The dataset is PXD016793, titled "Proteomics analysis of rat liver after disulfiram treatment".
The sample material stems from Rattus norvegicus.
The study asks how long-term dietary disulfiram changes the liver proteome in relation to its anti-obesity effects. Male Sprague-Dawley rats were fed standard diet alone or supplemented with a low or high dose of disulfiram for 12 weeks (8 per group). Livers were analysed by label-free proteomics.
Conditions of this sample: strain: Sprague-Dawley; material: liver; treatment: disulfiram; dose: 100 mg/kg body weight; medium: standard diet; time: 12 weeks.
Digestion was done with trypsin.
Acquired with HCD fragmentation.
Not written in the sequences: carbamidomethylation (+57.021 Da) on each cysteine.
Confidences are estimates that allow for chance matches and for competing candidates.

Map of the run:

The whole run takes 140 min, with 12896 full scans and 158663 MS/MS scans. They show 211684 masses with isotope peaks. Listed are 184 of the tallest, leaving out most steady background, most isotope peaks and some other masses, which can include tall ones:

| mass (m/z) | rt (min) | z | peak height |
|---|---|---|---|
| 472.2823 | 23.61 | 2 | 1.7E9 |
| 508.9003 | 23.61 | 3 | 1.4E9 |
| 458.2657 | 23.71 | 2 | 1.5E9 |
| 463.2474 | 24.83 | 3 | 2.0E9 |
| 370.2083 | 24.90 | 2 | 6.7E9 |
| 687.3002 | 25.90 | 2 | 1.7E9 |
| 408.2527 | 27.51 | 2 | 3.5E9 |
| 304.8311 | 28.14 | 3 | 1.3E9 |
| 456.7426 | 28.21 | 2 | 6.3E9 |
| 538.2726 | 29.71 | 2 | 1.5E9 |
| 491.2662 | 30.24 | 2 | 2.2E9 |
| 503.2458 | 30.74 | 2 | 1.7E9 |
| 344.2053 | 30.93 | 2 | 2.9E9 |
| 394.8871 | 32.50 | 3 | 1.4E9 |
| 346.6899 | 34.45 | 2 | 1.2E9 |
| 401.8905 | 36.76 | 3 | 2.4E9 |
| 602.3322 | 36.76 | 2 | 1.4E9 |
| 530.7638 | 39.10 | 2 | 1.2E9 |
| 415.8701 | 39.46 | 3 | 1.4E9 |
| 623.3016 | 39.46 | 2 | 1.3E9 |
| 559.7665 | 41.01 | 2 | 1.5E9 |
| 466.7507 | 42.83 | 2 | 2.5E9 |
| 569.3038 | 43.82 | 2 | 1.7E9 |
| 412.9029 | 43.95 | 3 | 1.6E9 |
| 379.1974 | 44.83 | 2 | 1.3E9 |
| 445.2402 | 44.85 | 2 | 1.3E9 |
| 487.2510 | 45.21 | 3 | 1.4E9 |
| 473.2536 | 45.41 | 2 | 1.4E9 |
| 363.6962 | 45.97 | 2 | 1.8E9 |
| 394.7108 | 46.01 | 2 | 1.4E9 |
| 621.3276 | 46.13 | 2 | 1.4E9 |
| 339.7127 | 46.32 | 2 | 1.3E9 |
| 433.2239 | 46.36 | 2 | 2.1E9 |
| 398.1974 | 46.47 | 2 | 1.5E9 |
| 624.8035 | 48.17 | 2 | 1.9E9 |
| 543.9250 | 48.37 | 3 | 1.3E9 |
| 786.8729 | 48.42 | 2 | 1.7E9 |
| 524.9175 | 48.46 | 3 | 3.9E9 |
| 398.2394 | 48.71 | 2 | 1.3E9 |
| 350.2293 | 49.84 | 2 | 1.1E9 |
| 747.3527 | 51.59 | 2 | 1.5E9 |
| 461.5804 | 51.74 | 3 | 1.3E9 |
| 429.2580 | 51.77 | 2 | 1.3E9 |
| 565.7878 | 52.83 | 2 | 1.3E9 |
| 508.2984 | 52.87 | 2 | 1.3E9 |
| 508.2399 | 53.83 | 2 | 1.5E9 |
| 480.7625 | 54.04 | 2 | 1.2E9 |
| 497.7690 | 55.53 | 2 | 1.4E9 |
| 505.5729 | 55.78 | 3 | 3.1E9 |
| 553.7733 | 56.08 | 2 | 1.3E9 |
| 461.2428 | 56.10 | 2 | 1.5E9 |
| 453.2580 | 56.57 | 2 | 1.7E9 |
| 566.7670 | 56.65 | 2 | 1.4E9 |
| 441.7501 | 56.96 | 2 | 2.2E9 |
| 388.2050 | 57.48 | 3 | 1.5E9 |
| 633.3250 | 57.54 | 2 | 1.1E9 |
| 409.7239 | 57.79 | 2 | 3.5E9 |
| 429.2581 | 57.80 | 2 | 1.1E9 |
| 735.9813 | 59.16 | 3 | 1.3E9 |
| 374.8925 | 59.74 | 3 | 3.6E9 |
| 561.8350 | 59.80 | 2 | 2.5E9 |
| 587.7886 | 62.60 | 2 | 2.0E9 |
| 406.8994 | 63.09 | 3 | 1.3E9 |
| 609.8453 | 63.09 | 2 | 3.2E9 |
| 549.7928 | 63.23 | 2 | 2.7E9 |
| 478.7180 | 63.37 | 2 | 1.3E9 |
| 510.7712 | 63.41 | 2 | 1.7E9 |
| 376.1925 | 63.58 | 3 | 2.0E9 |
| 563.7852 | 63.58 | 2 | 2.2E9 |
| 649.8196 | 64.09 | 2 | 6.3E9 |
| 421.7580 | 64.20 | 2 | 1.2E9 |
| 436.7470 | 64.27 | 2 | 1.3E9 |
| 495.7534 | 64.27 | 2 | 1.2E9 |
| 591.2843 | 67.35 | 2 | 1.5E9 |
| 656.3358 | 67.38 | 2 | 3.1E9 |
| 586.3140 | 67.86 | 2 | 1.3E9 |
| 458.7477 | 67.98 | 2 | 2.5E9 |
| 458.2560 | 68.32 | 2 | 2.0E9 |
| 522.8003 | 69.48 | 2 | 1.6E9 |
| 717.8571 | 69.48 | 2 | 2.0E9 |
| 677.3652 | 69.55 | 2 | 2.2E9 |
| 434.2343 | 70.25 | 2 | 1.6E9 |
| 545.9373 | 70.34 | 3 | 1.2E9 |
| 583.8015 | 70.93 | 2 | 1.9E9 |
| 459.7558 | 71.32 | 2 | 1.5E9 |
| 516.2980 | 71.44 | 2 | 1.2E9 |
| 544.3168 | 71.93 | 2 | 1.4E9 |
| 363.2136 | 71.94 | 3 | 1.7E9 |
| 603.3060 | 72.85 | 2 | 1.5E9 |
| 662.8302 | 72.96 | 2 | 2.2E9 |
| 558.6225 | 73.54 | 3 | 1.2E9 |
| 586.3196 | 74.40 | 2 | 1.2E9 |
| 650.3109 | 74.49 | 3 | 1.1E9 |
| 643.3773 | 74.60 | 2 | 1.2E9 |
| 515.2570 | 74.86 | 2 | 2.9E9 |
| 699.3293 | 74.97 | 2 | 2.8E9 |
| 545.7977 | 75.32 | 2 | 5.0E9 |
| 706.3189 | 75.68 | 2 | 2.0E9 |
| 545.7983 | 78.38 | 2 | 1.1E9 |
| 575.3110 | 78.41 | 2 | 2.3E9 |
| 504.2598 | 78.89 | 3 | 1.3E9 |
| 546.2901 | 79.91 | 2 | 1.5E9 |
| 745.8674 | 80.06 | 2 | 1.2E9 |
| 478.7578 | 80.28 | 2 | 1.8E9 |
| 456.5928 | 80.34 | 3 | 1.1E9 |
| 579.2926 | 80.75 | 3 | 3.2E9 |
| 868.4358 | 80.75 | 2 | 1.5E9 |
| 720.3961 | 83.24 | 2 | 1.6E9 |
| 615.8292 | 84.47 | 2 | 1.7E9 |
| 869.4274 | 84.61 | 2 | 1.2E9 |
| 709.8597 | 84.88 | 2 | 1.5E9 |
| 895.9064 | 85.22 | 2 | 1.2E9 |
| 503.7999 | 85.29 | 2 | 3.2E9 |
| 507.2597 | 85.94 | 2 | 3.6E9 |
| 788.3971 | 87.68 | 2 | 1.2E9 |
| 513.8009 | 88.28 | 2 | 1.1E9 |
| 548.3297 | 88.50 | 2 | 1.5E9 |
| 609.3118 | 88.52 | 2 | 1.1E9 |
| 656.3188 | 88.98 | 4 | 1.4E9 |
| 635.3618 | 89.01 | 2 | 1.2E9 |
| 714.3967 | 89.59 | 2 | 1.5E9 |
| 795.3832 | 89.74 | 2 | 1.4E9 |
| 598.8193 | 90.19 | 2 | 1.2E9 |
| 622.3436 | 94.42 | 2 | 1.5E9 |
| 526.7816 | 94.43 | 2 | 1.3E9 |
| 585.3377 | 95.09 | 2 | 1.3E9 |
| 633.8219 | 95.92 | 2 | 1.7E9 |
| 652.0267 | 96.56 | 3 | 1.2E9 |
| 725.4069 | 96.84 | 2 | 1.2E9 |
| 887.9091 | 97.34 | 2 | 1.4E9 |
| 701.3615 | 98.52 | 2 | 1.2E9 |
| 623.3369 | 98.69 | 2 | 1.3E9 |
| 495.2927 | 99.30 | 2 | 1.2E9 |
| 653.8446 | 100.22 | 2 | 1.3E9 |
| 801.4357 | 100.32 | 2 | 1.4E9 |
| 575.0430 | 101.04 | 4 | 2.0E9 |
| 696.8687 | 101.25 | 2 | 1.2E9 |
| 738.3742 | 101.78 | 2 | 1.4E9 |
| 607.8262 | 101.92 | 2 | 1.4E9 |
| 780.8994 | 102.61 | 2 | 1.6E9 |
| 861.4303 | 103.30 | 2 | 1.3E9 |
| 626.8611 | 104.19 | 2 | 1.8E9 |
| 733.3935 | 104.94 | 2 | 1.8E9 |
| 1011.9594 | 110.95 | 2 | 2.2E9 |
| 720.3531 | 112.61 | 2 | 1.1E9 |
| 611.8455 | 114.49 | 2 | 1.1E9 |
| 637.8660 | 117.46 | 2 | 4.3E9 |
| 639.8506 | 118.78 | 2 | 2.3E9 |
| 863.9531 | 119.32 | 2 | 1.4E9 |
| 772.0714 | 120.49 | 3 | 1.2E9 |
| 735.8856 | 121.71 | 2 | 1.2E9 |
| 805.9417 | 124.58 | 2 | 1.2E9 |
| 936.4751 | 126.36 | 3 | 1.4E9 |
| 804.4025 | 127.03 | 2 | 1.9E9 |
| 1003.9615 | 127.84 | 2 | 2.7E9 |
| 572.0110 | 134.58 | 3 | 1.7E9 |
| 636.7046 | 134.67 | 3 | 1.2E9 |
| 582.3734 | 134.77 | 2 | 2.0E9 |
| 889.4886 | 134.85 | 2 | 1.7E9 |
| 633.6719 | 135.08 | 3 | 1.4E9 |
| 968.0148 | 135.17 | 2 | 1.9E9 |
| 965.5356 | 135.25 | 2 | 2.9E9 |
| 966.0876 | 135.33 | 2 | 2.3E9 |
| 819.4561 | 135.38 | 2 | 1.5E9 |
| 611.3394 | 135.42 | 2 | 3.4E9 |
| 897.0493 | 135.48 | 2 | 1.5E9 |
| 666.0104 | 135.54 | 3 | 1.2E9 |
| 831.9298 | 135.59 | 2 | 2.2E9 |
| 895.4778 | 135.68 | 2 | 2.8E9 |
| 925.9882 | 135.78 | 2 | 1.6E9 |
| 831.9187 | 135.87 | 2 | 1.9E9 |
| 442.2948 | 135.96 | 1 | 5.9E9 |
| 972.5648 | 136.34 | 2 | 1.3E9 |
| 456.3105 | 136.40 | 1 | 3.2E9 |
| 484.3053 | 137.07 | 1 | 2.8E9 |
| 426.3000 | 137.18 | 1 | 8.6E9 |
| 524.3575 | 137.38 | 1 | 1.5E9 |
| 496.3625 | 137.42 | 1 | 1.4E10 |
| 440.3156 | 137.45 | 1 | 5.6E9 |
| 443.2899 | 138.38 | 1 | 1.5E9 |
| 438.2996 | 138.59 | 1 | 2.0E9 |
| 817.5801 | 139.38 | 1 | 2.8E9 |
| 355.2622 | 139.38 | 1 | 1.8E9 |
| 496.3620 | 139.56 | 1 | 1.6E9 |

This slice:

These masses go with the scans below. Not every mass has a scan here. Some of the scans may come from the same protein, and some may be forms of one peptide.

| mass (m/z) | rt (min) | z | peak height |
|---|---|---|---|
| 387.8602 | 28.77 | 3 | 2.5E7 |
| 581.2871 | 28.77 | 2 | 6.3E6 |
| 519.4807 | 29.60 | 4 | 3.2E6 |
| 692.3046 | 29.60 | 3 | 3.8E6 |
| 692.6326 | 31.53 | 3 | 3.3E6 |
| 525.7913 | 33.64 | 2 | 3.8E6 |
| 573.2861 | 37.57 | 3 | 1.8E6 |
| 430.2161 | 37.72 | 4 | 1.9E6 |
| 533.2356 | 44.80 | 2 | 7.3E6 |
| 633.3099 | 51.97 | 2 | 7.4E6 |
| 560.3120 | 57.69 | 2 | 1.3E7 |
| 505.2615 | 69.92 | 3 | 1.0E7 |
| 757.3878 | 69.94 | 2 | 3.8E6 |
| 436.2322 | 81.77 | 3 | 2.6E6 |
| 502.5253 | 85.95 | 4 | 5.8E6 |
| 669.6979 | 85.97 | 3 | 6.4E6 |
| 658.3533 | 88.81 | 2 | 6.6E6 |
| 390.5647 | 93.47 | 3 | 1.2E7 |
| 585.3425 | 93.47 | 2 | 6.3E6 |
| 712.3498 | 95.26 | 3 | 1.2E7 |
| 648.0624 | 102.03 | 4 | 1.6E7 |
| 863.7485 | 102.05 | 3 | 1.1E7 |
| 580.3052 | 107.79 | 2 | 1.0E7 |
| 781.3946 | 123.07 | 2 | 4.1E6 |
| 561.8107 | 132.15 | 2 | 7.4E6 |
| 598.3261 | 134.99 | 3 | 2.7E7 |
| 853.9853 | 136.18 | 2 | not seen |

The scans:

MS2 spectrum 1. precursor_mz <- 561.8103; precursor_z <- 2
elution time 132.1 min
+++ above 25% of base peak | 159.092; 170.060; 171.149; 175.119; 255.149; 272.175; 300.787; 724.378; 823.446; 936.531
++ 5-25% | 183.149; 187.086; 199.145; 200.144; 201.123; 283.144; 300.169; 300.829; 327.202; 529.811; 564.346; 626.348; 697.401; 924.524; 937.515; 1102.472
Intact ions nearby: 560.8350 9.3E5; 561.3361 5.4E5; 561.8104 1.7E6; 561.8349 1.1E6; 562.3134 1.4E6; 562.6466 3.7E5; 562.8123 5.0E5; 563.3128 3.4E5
Ions assigned: 175.12 is y(1) +R; 564.35 is y(4) +YLL; 724.38 is y(5) +C; 823.45 is y(6) +V; 936.53 is y(7) +L; 300.17 is b(2) +WL; 272.18 is a(2); 159.09 is imm W
Match: WLVCYLLR (99%)

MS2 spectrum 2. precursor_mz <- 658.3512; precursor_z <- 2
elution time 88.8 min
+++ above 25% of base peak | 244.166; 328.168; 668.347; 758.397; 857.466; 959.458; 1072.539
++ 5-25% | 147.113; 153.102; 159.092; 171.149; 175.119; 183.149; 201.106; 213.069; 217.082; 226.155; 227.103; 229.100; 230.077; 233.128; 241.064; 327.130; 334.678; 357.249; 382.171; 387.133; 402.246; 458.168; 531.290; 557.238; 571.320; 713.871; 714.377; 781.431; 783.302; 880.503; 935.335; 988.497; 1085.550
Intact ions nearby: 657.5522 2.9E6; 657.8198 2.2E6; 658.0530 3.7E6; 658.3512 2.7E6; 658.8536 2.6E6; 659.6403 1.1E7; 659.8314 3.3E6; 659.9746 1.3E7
Ions assigned: 147.11 is y(1) +K; 244.17 is y(2) +P; 357.25 is y(3) +I; 571.32 is b(5); 959.46 is b(8) +WSD; 1072.54 is b(9) +I; 226.16 is y(2)-18; 159.09 is imm W
Match: RDSVLWSDIPK (90%)

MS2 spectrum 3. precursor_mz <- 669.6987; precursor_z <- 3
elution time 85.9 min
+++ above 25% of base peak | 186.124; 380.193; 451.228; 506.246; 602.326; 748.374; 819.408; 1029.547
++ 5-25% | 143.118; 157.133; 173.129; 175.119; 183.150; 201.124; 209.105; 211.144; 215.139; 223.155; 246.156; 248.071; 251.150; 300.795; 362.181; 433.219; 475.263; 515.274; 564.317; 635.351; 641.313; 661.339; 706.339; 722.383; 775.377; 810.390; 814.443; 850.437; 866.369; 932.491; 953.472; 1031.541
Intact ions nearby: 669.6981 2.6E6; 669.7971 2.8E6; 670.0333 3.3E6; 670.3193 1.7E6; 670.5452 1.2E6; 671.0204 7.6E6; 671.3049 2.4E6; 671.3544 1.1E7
Ions assigned: 175.12 is y(1) +R; 475.26 is y(4) +TAQ; 661.34 is y(5) +W; 748.37 is y(6) +S; 819.41 is y(7) +A; 932.49 is y(8) +L; 1029.55 is y(9) +P; 515.27 is y(9)(2+); 814.44 is y(16)(2+); 380.19 is b(3) +EIH; 451.23 is b(4) +A; 564.32 is b(5) +L; 635.35 is b(6) +A; 722.38 is b(7) +S; 850.44 is b(9) +AG; 362.18 is b(3)-18; 433.22 is b(4)-18; 215.14 is a(2); 183.15 is int. PL-28; 186.12 is int. GK; 209.11 is int. HA; 211.14 is int. PL; 223.16 is int. IH-28; 251.15 is int. IH
Match: EIHALASAGKPLASWTAQR (99%)

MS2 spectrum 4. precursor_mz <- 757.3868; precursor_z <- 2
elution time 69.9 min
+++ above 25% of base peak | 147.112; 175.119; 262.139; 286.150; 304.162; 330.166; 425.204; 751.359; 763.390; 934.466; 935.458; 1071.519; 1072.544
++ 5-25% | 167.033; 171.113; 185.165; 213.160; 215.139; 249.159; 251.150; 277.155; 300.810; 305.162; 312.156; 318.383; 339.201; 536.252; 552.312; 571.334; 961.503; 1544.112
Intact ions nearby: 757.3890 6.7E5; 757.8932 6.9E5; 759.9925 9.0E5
Ions assigned: 147.11 is y(1) +K; 262.14 is y(2) +D; 425.20 is y(3) +Y; 763.39 is y(6) +PLQ; 934.47 is y(8) +GN; 1071.52 is y(9) +H; 215.14 is b(2) +LT; 330.17 is b(3) +D; 751.36 is b(7); 961.50 is b(9) +PL; 312.16 is b(3)-18; 1072.54 is b(10)-17; 251.15 is int. IH; 339.20 is int. PLQ
Match: LTDIHGNPLQYDK (99%)

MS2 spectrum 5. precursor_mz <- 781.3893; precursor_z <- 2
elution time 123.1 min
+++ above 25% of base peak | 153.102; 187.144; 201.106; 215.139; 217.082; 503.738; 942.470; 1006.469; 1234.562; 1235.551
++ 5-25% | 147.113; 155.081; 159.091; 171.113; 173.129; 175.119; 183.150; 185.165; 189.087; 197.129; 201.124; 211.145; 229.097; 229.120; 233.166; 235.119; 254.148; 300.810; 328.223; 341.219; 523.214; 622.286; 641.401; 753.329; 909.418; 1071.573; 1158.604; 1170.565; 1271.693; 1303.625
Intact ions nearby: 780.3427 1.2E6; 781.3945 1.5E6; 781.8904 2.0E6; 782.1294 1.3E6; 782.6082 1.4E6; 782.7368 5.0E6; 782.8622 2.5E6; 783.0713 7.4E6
Ions assigned: 147.11 is y(1) +K; 523.21 is y(5); 622.29 is y(6) +V; 753.33 is y(7) +M; 909.42 is y(9) +GV; 1006.47 is y(10) +P; 503.74 is y(10)(2+); 1234.56 is y(12) +PM; 215.14 is b(2) +TL; 328.22 is b(3) +L; 942.47 is y(10)-64; 1170.57 is y(12)-64; 197.13 is b(2)-18; 187.14 is a(2); 155.08 is int. PG; 183.15 is int. LP-28; 211.15 is int. LP; 254.15 is int. PGV
Match: TLLPMPGVMVGDM[Oxidation]GK (90%)

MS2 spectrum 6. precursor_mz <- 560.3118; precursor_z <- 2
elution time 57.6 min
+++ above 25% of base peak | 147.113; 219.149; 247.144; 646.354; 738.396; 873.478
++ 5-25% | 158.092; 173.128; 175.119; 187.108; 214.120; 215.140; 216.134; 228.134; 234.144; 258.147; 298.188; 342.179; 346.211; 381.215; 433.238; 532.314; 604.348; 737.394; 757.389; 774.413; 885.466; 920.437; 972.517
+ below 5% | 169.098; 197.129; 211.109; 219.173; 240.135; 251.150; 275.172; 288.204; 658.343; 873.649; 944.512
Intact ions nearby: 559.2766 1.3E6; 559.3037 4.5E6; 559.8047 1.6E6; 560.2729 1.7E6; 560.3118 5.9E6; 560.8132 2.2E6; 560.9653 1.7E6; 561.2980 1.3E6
Ions assigned: 147.11 is y(1) +K; 275.17 is y(2) +Q; 433.24 is y(4) +SA; 532.31 is y(5) +V; 646.35 is y(6) +N; 873.48 is y(8) +VQ; 247.14 is b(2) +FV; 346.21 is b(3) +V; 774.41 is b(7); 258.15 is y(2)-17; 757.39 is b(7)-17; 219.15 is a(2); 169.10 is int. VS-18; 187.11 is int. VS; 214.12 is int. NV; 228.13 is int. VQ; 342.18 is int. VQN
Match: FVVQNVSAQK (99%)

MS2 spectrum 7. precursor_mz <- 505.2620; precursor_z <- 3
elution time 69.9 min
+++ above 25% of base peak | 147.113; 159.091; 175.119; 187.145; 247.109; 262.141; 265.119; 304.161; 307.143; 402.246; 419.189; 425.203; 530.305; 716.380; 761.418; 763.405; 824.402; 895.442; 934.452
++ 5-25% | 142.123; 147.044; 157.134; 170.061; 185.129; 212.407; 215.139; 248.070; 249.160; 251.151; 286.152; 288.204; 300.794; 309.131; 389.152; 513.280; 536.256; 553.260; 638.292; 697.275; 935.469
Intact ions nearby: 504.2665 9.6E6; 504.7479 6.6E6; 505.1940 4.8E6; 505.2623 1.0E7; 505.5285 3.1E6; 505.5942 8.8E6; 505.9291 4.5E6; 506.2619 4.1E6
Same neutral mass as scan 4, in a different charge state and at about the same time. Shared peaks include scan 4's b(2), y(1), y(2), y(3), y(6) and y(8).
Ions assigned: 147.11 is y(1) +K; 262.14 is y(2) +D; 425.20 is y(3) +Y; 553.26 is y(4) +Q; 763.41 is y(6) +PL; 934.45 is y(8) +GN; 536.26 is y(9)(2+) +H; 215.14 is b(2) +LT; 187.15 is a(2); 309.13 is int. HGN
Match: LTDIHGNPLQYDK (99%)

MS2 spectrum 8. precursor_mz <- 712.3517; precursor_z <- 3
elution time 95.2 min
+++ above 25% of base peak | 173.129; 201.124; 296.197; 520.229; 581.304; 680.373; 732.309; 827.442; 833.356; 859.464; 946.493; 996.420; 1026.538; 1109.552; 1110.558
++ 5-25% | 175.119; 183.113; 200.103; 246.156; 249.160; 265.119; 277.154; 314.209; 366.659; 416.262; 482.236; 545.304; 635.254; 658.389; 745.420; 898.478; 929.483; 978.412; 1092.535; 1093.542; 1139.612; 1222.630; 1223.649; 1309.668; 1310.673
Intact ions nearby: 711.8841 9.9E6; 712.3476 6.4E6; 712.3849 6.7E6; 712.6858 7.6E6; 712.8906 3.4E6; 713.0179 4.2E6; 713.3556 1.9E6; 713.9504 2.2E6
Ions assigned: 175.12 is y(1) +R; 520.23 is y(4) +GQC; 635.25 is y(5) +D; 732.31 is y(6) +P; 366.66 is y(6)(2+); 833.36 is y(7) +T; 996.42 is y(8) +Y; 482.24 is b(5); 581.30 is b(6) +V; 680.37 is b(7) +V; 827.44 is b(8) +F; 898.48 is b(9) +A; 1026.54 is b(10) +Q; 1139.61 is b(11) +L; 978.41 is y(8)-18; 200.10 is int. AQ; 249.16 is int. LY-28; 265.12 is int. YT; 277.15 is int. LY
Match: TATHAVVFAQLYTPDGQCR (99%)
Apparently also in the isolation window: ISIYSNSIEAVAR, 2+, precursor 711.88. Ions: 201.12 is b(2); 246.16 is y(2); 314.21 is b(3); 416.26 is y(4); 545.30 is y(5); 658.39 is y(6); 745.42 is y(7); 859.46 is y(8); 946.49 is y(9); 1109.55 is y(10); 1309.67 is y(12)

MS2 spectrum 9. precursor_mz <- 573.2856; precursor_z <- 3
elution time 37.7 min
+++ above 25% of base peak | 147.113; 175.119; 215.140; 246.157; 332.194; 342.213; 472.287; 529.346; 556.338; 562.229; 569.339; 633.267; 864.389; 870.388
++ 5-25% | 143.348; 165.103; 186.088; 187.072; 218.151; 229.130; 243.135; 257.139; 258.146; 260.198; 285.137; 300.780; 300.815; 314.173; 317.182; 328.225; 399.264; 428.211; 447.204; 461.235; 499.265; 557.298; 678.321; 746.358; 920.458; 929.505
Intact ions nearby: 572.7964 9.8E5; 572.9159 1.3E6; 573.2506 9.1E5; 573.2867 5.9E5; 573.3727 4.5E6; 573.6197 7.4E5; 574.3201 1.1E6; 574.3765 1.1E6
Ions assigned: 175.12 is y(1) +R; 472.29 is y(4) +PSL; 569.34 is y(5) +P; 929.51 is y(9); 285.14 is b(2) +FH; 257.14 is a(2)
Match: FHEHTHSSSVPPSLR (90%)

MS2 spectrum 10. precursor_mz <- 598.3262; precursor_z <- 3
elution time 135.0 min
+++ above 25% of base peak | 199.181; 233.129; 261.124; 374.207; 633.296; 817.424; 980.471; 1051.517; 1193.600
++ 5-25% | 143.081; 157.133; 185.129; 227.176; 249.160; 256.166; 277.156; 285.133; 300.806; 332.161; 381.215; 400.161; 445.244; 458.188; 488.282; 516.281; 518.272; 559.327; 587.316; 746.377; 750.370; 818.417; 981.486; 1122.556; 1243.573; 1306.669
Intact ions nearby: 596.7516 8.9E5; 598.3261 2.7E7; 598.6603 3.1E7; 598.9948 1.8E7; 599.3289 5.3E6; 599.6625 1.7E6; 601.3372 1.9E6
Ions assigned: 381.22 is y(3) +FSK; 518.27 is y(4) +H; 633.30 is y(5) +D; 746.38 is y(6) +L; 817.42 is y(7) +A; 980.47 is y(8) +Y; 1051.52 is y(9) +A; 1122.56 is y(10) +A; 1193.60 is y(11) +A; 1306.67 is y(12) +L; 227.18 is b(2) +LL; 199.18 is a(2); 143.08 is int. AA; 157.13 is int. LA-28; 185.13 is int. LA; 233.13 is int. PY-28; 249.16 is int. YL-28; 256.17 is int. LAA; 261.12 is int. PY; 277.16 is int. YL; 285.13 is int. HF; 374.21 is int. LPY; 400.16 is int. DHF; 445.24 is int. PYLA; 516.28 is int. PYLAA; 587.32 is int. PYLAAA
Match: LLPYLAAAYALDHFSK (99%)

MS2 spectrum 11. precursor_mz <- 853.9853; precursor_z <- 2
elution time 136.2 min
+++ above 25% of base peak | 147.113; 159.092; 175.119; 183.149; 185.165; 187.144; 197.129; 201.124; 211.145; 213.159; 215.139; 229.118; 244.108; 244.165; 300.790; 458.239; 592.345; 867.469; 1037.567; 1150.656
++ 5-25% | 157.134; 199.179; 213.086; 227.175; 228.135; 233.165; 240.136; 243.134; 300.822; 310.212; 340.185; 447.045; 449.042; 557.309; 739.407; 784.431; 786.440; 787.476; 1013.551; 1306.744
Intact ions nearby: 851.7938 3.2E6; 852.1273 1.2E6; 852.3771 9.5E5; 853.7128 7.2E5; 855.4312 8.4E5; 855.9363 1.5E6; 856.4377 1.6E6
Ions assigned: 147.11 is y(1) +K; 592.35 is y(5); 739.41 is y(6) +F; 867.47 is y(8) +GA; 1037.57 is y(10) +GL; 1150.66 is y(11) +L; 1306.74 is y(13) +GV; 215.14 is b(2) +TI; 458.24 is b(4) +WG; 557.31 is b(5) +V; 197.13 is b(2)-18; 187.14 is a(2); 185.17 is int. VL-28; 213.16 is int. VL; 228.14 is int. GLG; 244.11 is int. WG; 159.09 is imm W
Match: TIWGVLGLGAFGFQLK (99%)

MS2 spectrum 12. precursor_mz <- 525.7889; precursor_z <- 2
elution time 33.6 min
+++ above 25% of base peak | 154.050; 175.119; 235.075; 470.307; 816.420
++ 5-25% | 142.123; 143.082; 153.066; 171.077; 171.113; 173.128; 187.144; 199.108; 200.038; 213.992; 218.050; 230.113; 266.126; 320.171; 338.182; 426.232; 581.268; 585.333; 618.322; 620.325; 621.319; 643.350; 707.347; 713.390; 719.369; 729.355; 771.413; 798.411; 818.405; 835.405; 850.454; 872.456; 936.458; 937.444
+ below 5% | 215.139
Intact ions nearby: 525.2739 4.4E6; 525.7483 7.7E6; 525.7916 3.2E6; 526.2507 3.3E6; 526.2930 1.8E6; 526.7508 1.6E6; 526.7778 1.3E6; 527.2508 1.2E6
Ions assigned: 175.12 is y(1) +R; 470.31 is y(4) +PVV; 585.33 is y(5) +D; 713.39 is y(6) +Q; 850.45 is y(7) +H; 338.18 is b(3) +SLH; 581.27 is b(5) +QD; 320.17 is b(3)-18; 173.13 is a(2)
Match: SLHQDPVVR (99%)

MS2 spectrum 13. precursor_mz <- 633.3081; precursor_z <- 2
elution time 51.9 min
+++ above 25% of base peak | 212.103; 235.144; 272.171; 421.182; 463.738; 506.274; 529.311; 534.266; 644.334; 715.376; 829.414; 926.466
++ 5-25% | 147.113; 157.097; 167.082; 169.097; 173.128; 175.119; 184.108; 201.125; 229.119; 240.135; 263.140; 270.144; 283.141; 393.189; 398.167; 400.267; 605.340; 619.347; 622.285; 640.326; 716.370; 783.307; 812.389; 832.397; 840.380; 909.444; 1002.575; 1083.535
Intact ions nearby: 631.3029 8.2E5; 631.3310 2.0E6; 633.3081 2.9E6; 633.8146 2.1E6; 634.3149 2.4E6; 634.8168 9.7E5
Ions assigned: 175.12 is y(1) +R; 272.17 is y(2) +P; 400.27 is y(3) +K; 529.31 is y(4) +E; 644.33 is y(5) +D; 715.38 is y(6) +A; 829.41 is y(7) +N; 926.47 is y(8) +P; 463.74 is y(8)(2+); 622.29 is b(6); 812.39 is y(7)-17; 909.44 is y(8)-17; 283.14 is int. PNA; 398.17 is int. PNAD
Match: [Gln->pyro-Glu]-QDLPNADEKPR (99%)

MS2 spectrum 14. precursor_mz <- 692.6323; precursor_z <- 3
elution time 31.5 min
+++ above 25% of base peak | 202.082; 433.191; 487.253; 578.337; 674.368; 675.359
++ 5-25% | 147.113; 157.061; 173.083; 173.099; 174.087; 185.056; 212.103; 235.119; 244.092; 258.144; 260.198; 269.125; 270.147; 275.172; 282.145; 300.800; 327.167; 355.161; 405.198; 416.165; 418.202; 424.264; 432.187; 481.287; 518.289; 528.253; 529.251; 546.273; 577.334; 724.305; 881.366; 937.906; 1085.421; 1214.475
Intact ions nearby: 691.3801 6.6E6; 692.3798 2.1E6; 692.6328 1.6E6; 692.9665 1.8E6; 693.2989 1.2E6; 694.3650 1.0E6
Ions assigned: 147.11 is y(1) +K; 487.25 is y(4) +PNE; 1085.42 is y(9); 724.31 is y(12)(2+) +PHQ; 881.37 is y(16)(2+); 937.91 is y(17)(2+) +L; 202.08 is b(2) +SN; 258.14 is y(2)-18; 185.06 is b(2)-17; 355.16 is b(4)-17; 174.09 is a(2); 244.09 is int. GAD
Match: SNLGADAPHQN[Deamidated]GECHPNEK (80%)

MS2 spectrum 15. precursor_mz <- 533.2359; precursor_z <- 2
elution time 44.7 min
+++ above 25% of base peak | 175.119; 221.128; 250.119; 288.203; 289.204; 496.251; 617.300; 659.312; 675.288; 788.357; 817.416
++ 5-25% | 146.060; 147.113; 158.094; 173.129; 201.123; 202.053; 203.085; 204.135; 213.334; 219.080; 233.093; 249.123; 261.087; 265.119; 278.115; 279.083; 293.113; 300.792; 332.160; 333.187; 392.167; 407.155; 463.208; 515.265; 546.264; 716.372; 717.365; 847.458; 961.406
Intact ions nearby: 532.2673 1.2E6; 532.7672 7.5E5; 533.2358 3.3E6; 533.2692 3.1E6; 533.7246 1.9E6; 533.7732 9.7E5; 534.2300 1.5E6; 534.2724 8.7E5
Ions assigned: 175.12 is y(1) +R; 333.19 is y(3) +AS; 496.25 is y(4) +Y; 659.31 is y(5) +Y; 788.36 is y(6) +E; 278.12 is b(2) +NY; 407.16 is b(3) +E; 158.09 is y(1)-17; 261.09 is b(2)-17; 250.12 is a(2)
Match: NYEYYASR (99%)

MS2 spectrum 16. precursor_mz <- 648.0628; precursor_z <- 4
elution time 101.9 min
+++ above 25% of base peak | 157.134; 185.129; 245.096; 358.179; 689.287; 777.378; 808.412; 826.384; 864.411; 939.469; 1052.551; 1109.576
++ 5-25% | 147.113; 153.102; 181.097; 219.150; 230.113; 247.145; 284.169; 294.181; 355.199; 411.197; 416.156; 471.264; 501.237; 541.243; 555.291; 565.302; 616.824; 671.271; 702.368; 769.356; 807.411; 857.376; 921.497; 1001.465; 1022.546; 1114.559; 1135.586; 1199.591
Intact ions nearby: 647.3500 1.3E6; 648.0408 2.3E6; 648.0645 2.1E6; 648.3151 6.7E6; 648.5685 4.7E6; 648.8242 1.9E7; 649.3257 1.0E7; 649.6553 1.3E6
Ions assigned: 147.11 is y(1) +K; 565.30 is y(5); 777.38 is y(7) +PD; 864.41 is y(8) +S; 1001.47 is y(9) +H; 501.24 is y(9)(2+); 1114.56 is y(10) +L; 411.20 is b(4); 689.29 is b(6) +YD; 857.38 is b(8) +PA; 671.27 is b(6)-18; 416.16 is int. HYD
Match: TTAHYDPATQEFILHSPDFEAAK (90%)

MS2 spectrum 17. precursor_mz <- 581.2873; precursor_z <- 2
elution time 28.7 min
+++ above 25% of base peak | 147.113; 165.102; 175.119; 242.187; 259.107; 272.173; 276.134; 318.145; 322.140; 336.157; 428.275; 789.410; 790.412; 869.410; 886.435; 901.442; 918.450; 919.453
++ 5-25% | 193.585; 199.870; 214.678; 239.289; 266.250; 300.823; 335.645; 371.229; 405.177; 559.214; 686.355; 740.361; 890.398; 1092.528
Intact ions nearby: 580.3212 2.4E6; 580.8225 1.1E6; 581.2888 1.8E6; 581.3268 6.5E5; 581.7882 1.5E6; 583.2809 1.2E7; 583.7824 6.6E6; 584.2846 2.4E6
Ions assigned: 175.12 is y(1) +R; 272.17 is y(2) +P; 428.28 is y(3) +R; 686.36 is y(5) +EE; 886.44 is y(7) +EA; 276.13 is b(2) +FQ; 405.18 is b(3) +E; 890.40 is b(7); 740.36 is y(6)-17; 869.41 is y(7)-17; 259.11 is b(2)-17
Match: FQEAEERPR (99%)

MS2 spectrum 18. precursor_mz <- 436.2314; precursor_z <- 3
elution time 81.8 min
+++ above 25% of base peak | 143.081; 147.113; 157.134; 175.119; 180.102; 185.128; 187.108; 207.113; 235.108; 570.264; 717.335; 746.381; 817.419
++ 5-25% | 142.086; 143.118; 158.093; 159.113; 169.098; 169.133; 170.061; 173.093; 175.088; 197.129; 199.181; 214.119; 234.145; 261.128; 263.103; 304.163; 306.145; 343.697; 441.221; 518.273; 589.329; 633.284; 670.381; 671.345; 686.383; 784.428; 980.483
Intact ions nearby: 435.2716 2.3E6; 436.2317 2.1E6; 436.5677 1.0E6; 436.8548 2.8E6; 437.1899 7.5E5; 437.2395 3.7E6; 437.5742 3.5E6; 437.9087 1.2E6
Relative to scan 10, this peptide measures about 486.28 Da lighter. The peaks in common include scan 10's y(4), y(6), y(7) and y(8).
Ions assigned: 147.11 is y(1) +K; 234.15 is y(2) +S; 518.27 is y(4) +HF; 746.38 is y(6) +LD; 817.42 is y(7) +A; 980.48 is y(8) +Y; 185.13 is b(2) +LA; 157.13 is a(2); 214.12 is int. AAA; 306.15 is int. AAY
Match: LAAAYALDHFSK (99%)

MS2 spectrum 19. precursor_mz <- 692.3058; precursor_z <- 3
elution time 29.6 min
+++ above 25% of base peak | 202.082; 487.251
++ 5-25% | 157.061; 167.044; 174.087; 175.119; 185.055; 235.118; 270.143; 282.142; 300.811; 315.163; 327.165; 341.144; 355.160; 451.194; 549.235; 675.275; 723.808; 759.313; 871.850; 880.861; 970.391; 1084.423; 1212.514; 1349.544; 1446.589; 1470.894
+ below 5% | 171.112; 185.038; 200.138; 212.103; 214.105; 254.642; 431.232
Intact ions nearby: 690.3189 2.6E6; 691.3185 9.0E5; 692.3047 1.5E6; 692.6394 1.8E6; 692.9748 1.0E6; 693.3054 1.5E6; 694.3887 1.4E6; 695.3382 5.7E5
Ions assigned: 487.25 is y(4); 970.39 is y(8); 1084.42 is y(9) +N; 1212.51 is y(10) +Q; 1349.54 is y(11) +H; 675.28 is y(11)(2+); 1446.59 is y(12) +P; 723.81 is y(12)(2+); 759.31 is y(13)(2+) +A; 880.86 is y(16)(2+) +GAD; 202.08 is b(2) +SN; 315.16 is b(3) +L; 235.12 is y(4)-18(2+); 871.85 is y(16)-18(2+); 185.06 is b(2)-17; 355.16 is b(4)-17; 174.09 is a(2); 171.11 is int. LG; 341.14 is int. PNE
Match: SNLGADAPHQNGECHPNEK (90%)

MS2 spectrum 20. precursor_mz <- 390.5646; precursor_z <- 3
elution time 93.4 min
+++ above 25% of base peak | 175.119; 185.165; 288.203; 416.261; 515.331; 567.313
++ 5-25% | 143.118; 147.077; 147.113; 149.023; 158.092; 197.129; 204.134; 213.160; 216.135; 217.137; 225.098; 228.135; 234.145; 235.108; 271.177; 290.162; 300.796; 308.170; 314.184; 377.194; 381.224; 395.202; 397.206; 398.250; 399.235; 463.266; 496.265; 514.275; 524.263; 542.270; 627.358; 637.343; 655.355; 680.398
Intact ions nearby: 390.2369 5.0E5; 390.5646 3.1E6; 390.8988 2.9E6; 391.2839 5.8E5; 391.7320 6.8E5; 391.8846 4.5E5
Ions assigned: 175.12 is y(1) +R; 288.20 is y(2) +I; 416.26 is y(3) +Q; 515.33 is y(4) +V; 308.17 is b(3) +GLH; 395.20 is b(4) +S; 542.27 is b(5) +F; 655.36 is b(6) +L; 158.09 is y(1)-17; 271.18 is y(2)-17; 398.25 is y(3)-18; 399.24 is y(3)-17; 290.16 is b(3)-18; 377.19 is b(4)-18; 524.26 is b(5)-18; 637.34 is b(6)-18; 143.12 is a(2); 514.28 is a(5); 627.36 is a(6); 185.17 is int. LV-28; 213.16 is int. LV; 225.10 is int. HS; 228.14 is int. VQ; 235.11 is int. SF
Match: GLHSFLVQIR (99%)

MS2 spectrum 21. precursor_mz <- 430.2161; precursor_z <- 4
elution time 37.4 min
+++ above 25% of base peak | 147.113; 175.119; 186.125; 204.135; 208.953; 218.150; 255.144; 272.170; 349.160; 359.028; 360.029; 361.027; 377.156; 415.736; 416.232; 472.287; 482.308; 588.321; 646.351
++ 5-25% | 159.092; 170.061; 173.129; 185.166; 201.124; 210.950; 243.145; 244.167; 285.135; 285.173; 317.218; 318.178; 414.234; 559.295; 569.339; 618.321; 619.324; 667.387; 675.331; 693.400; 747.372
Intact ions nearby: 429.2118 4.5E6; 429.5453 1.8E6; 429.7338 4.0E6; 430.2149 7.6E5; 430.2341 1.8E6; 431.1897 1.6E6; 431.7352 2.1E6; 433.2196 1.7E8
The same neutral mass as scan 9, at another charge and at about the same time. Recurring here: scan 9's b(2), y(1), y(4) and y(5).
Ions assigned: 175.12 is y(1) +R; 472.29 is y(4) +PSL; 569.34 is y(5) +P; 285.17 is y(5)(2+); 285.14 is b(2) +FH
Match: FHEHTHSSSVPPSLR (90%)

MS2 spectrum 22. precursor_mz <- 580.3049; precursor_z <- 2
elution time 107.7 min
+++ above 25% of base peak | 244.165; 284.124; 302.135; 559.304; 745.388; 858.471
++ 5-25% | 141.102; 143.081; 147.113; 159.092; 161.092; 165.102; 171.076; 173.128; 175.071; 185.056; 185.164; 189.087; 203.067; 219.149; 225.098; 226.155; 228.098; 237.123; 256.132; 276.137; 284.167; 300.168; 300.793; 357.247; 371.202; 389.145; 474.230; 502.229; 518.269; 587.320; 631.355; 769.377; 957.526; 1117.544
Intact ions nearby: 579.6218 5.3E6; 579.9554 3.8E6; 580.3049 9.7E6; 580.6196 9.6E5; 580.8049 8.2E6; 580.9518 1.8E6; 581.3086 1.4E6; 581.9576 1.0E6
Against scan 2, the neutral mass is about 156.09 Da lighter. Recurring here: that scan's y(1), y(2) and y(3).
Ions assigned: 147.11 is y(1) +K; 244.17 is y(2) +P; 357.25 is y(3) +I; 559.30 is y(5) +SD; 745.39 is y(6) +W; 858.47 is y(7) +L; 203.07 is b(2) +DS; 302.14 is b(3) +V; 226.16 is y(2)-18; 185.06 is b(2)-18; 284.12 is b(3)-18; 175.07 is a(2); 300.17 is int. LW; 389.15 is int. WSD; 502.23 is int. LWSD; 159.09 is imm W
Match: DSVLWSDIPK (99%)
Apparently also in the isolation window: STGVFQDEELLFSHK, 3+, precursor 579.62. Ions: 189.09 is b(2); 371.20 is y(3); 518.27 is y(4); 631.36 is y(5); 1117.54 is y(9)

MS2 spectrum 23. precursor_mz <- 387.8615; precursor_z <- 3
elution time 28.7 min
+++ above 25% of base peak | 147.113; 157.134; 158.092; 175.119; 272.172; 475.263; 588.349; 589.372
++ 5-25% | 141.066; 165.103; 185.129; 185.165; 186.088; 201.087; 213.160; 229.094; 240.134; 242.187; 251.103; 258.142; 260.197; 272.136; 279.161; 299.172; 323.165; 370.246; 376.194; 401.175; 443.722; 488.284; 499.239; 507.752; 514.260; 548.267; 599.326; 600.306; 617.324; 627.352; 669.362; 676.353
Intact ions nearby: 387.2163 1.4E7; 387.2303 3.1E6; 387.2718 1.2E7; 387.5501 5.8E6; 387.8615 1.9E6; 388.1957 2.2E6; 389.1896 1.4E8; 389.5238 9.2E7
Ions assigned: 175.12 is y(1) +R; 272.17 is y(2) +P; 279.16 is y(4)(2+) +ER; 443.72 is y(7)(2+) +EAE; 507.75 is y(8)(2+) +Q; 158.09 is y(1)-17; 499.24 is y(8)-17(2+)
Match: FQEAEERPR (98%)
Apparently also in the isolation window: NALVNSR, 2+, precursor 387.22. Ions: 186.09 is b(2); 299.17 is b(3); 376.19 is y(3); 475.26 is y(4); 588.35 is y(5)

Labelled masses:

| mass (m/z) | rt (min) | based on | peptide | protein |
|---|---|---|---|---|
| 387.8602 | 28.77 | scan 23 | FQEAEERPR | Hsph1 |
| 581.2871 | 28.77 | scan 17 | FQEAEERPR | Hsph1 |
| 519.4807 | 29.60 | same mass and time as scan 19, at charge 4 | SNLGADAPHQNGECHPNEK | Hsph1 |
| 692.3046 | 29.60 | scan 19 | SNLGADAPHQNGECHPNEK | Hsph1 |
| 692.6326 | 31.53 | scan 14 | SNLGADAPHQN[Deamidated]GECHPNEK (uncertain) | Hsph1, if the peptide is right |
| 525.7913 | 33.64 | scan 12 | SLHQDPVVR | Hsph1 |
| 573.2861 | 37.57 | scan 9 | FHEHTHSSSVPPSLR | Acox3 |
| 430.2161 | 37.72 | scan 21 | FHEHTHSSSVPPSLR | Acox3 |
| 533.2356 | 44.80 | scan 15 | NYEYYASR | Bpnt1 |
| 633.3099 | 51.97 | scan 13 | [Gln->pyro-Glu]-QDLPNADEKPR | Hsph1 |
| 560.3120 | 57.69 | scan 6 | FVVQNVSAQK | Hsph1 |
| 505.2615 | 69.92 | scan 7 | LTDIHGNPLQYDK | Bpnt1 |
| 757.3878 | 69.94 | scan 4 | LTDIHGNPLQYDK | Bpnt1 |
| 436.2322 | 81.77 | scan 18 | LAAAYALDHFSK | Acox3 |
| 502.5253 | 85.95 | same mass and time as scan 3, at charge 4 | EIHALASAGKPLASWTAQR | Acox3 |
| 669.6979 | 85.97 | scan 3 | EIHALASAGKPLASWTAQR | Acox3 |
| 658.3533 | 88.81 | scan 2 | RDSVLWSDIPK | Acox3 |
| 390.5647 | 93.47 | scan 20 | GLHSFLVQIR | Acox3 |
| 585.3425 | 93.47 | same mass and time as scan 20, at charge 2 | GLHSFLVQIR | Acox3 |
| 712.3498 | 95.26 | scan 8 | TATHAVVFAQLYTPDGQCR | Acox3 |
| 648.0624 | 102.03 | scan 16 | TTAHYDPATQEFILHSPDFEAAK | Acox3 |
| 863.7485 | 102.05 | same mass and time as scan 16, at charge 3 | TTAHYDPATQEFILHSPDFEAAK | Acox3 |
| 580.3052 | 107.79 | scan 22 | DSVLWSDIPK | Acox3 |
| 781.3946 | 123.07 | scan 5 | TLLPMPGVMVGDM[Oxidation]GK | Acox3 |
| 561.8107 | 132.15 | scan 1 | WLVCYLLR | Acox3 |
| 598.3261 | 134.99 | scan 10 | LLPYLAAAYALDHFSK | Acox3 |
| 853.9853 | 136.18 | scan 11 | TIWGVLGLGAFGFQLK | Bpnt1 |

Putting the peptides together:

- Scans 1, 2, 3, 5, 8, 9, 10, 16, 18, 20, 21 and 22: 11 peptides of Peroxisomal acyl-coenzyme A oxidase 3 (Acox3, Q63448). These scans cover residues 8-18, 172-194, 203-231, 235-249, 356-371, 399-417, 520-527 and 571-585 of its 700 residues.
- Scans 4, 7, 11 and 15: 3 peptides of 3'(2'),5'-bisphosphate nucleotidase 1 (Bpnt1, Q9Z1N4). These scans cover residues 168-183, 262-274 and 290-297 of its 308 residues.
- Scans 6, 12, 13, 17, 19 and 23: 5 peptides of Heat shock protein 105 kDa (Hsph1, Q66HA8). These scans cover residues 186-196, 462-471, 707-715, 774-782 and 832-850 of its 858 residues. Scan 14 may belong here too.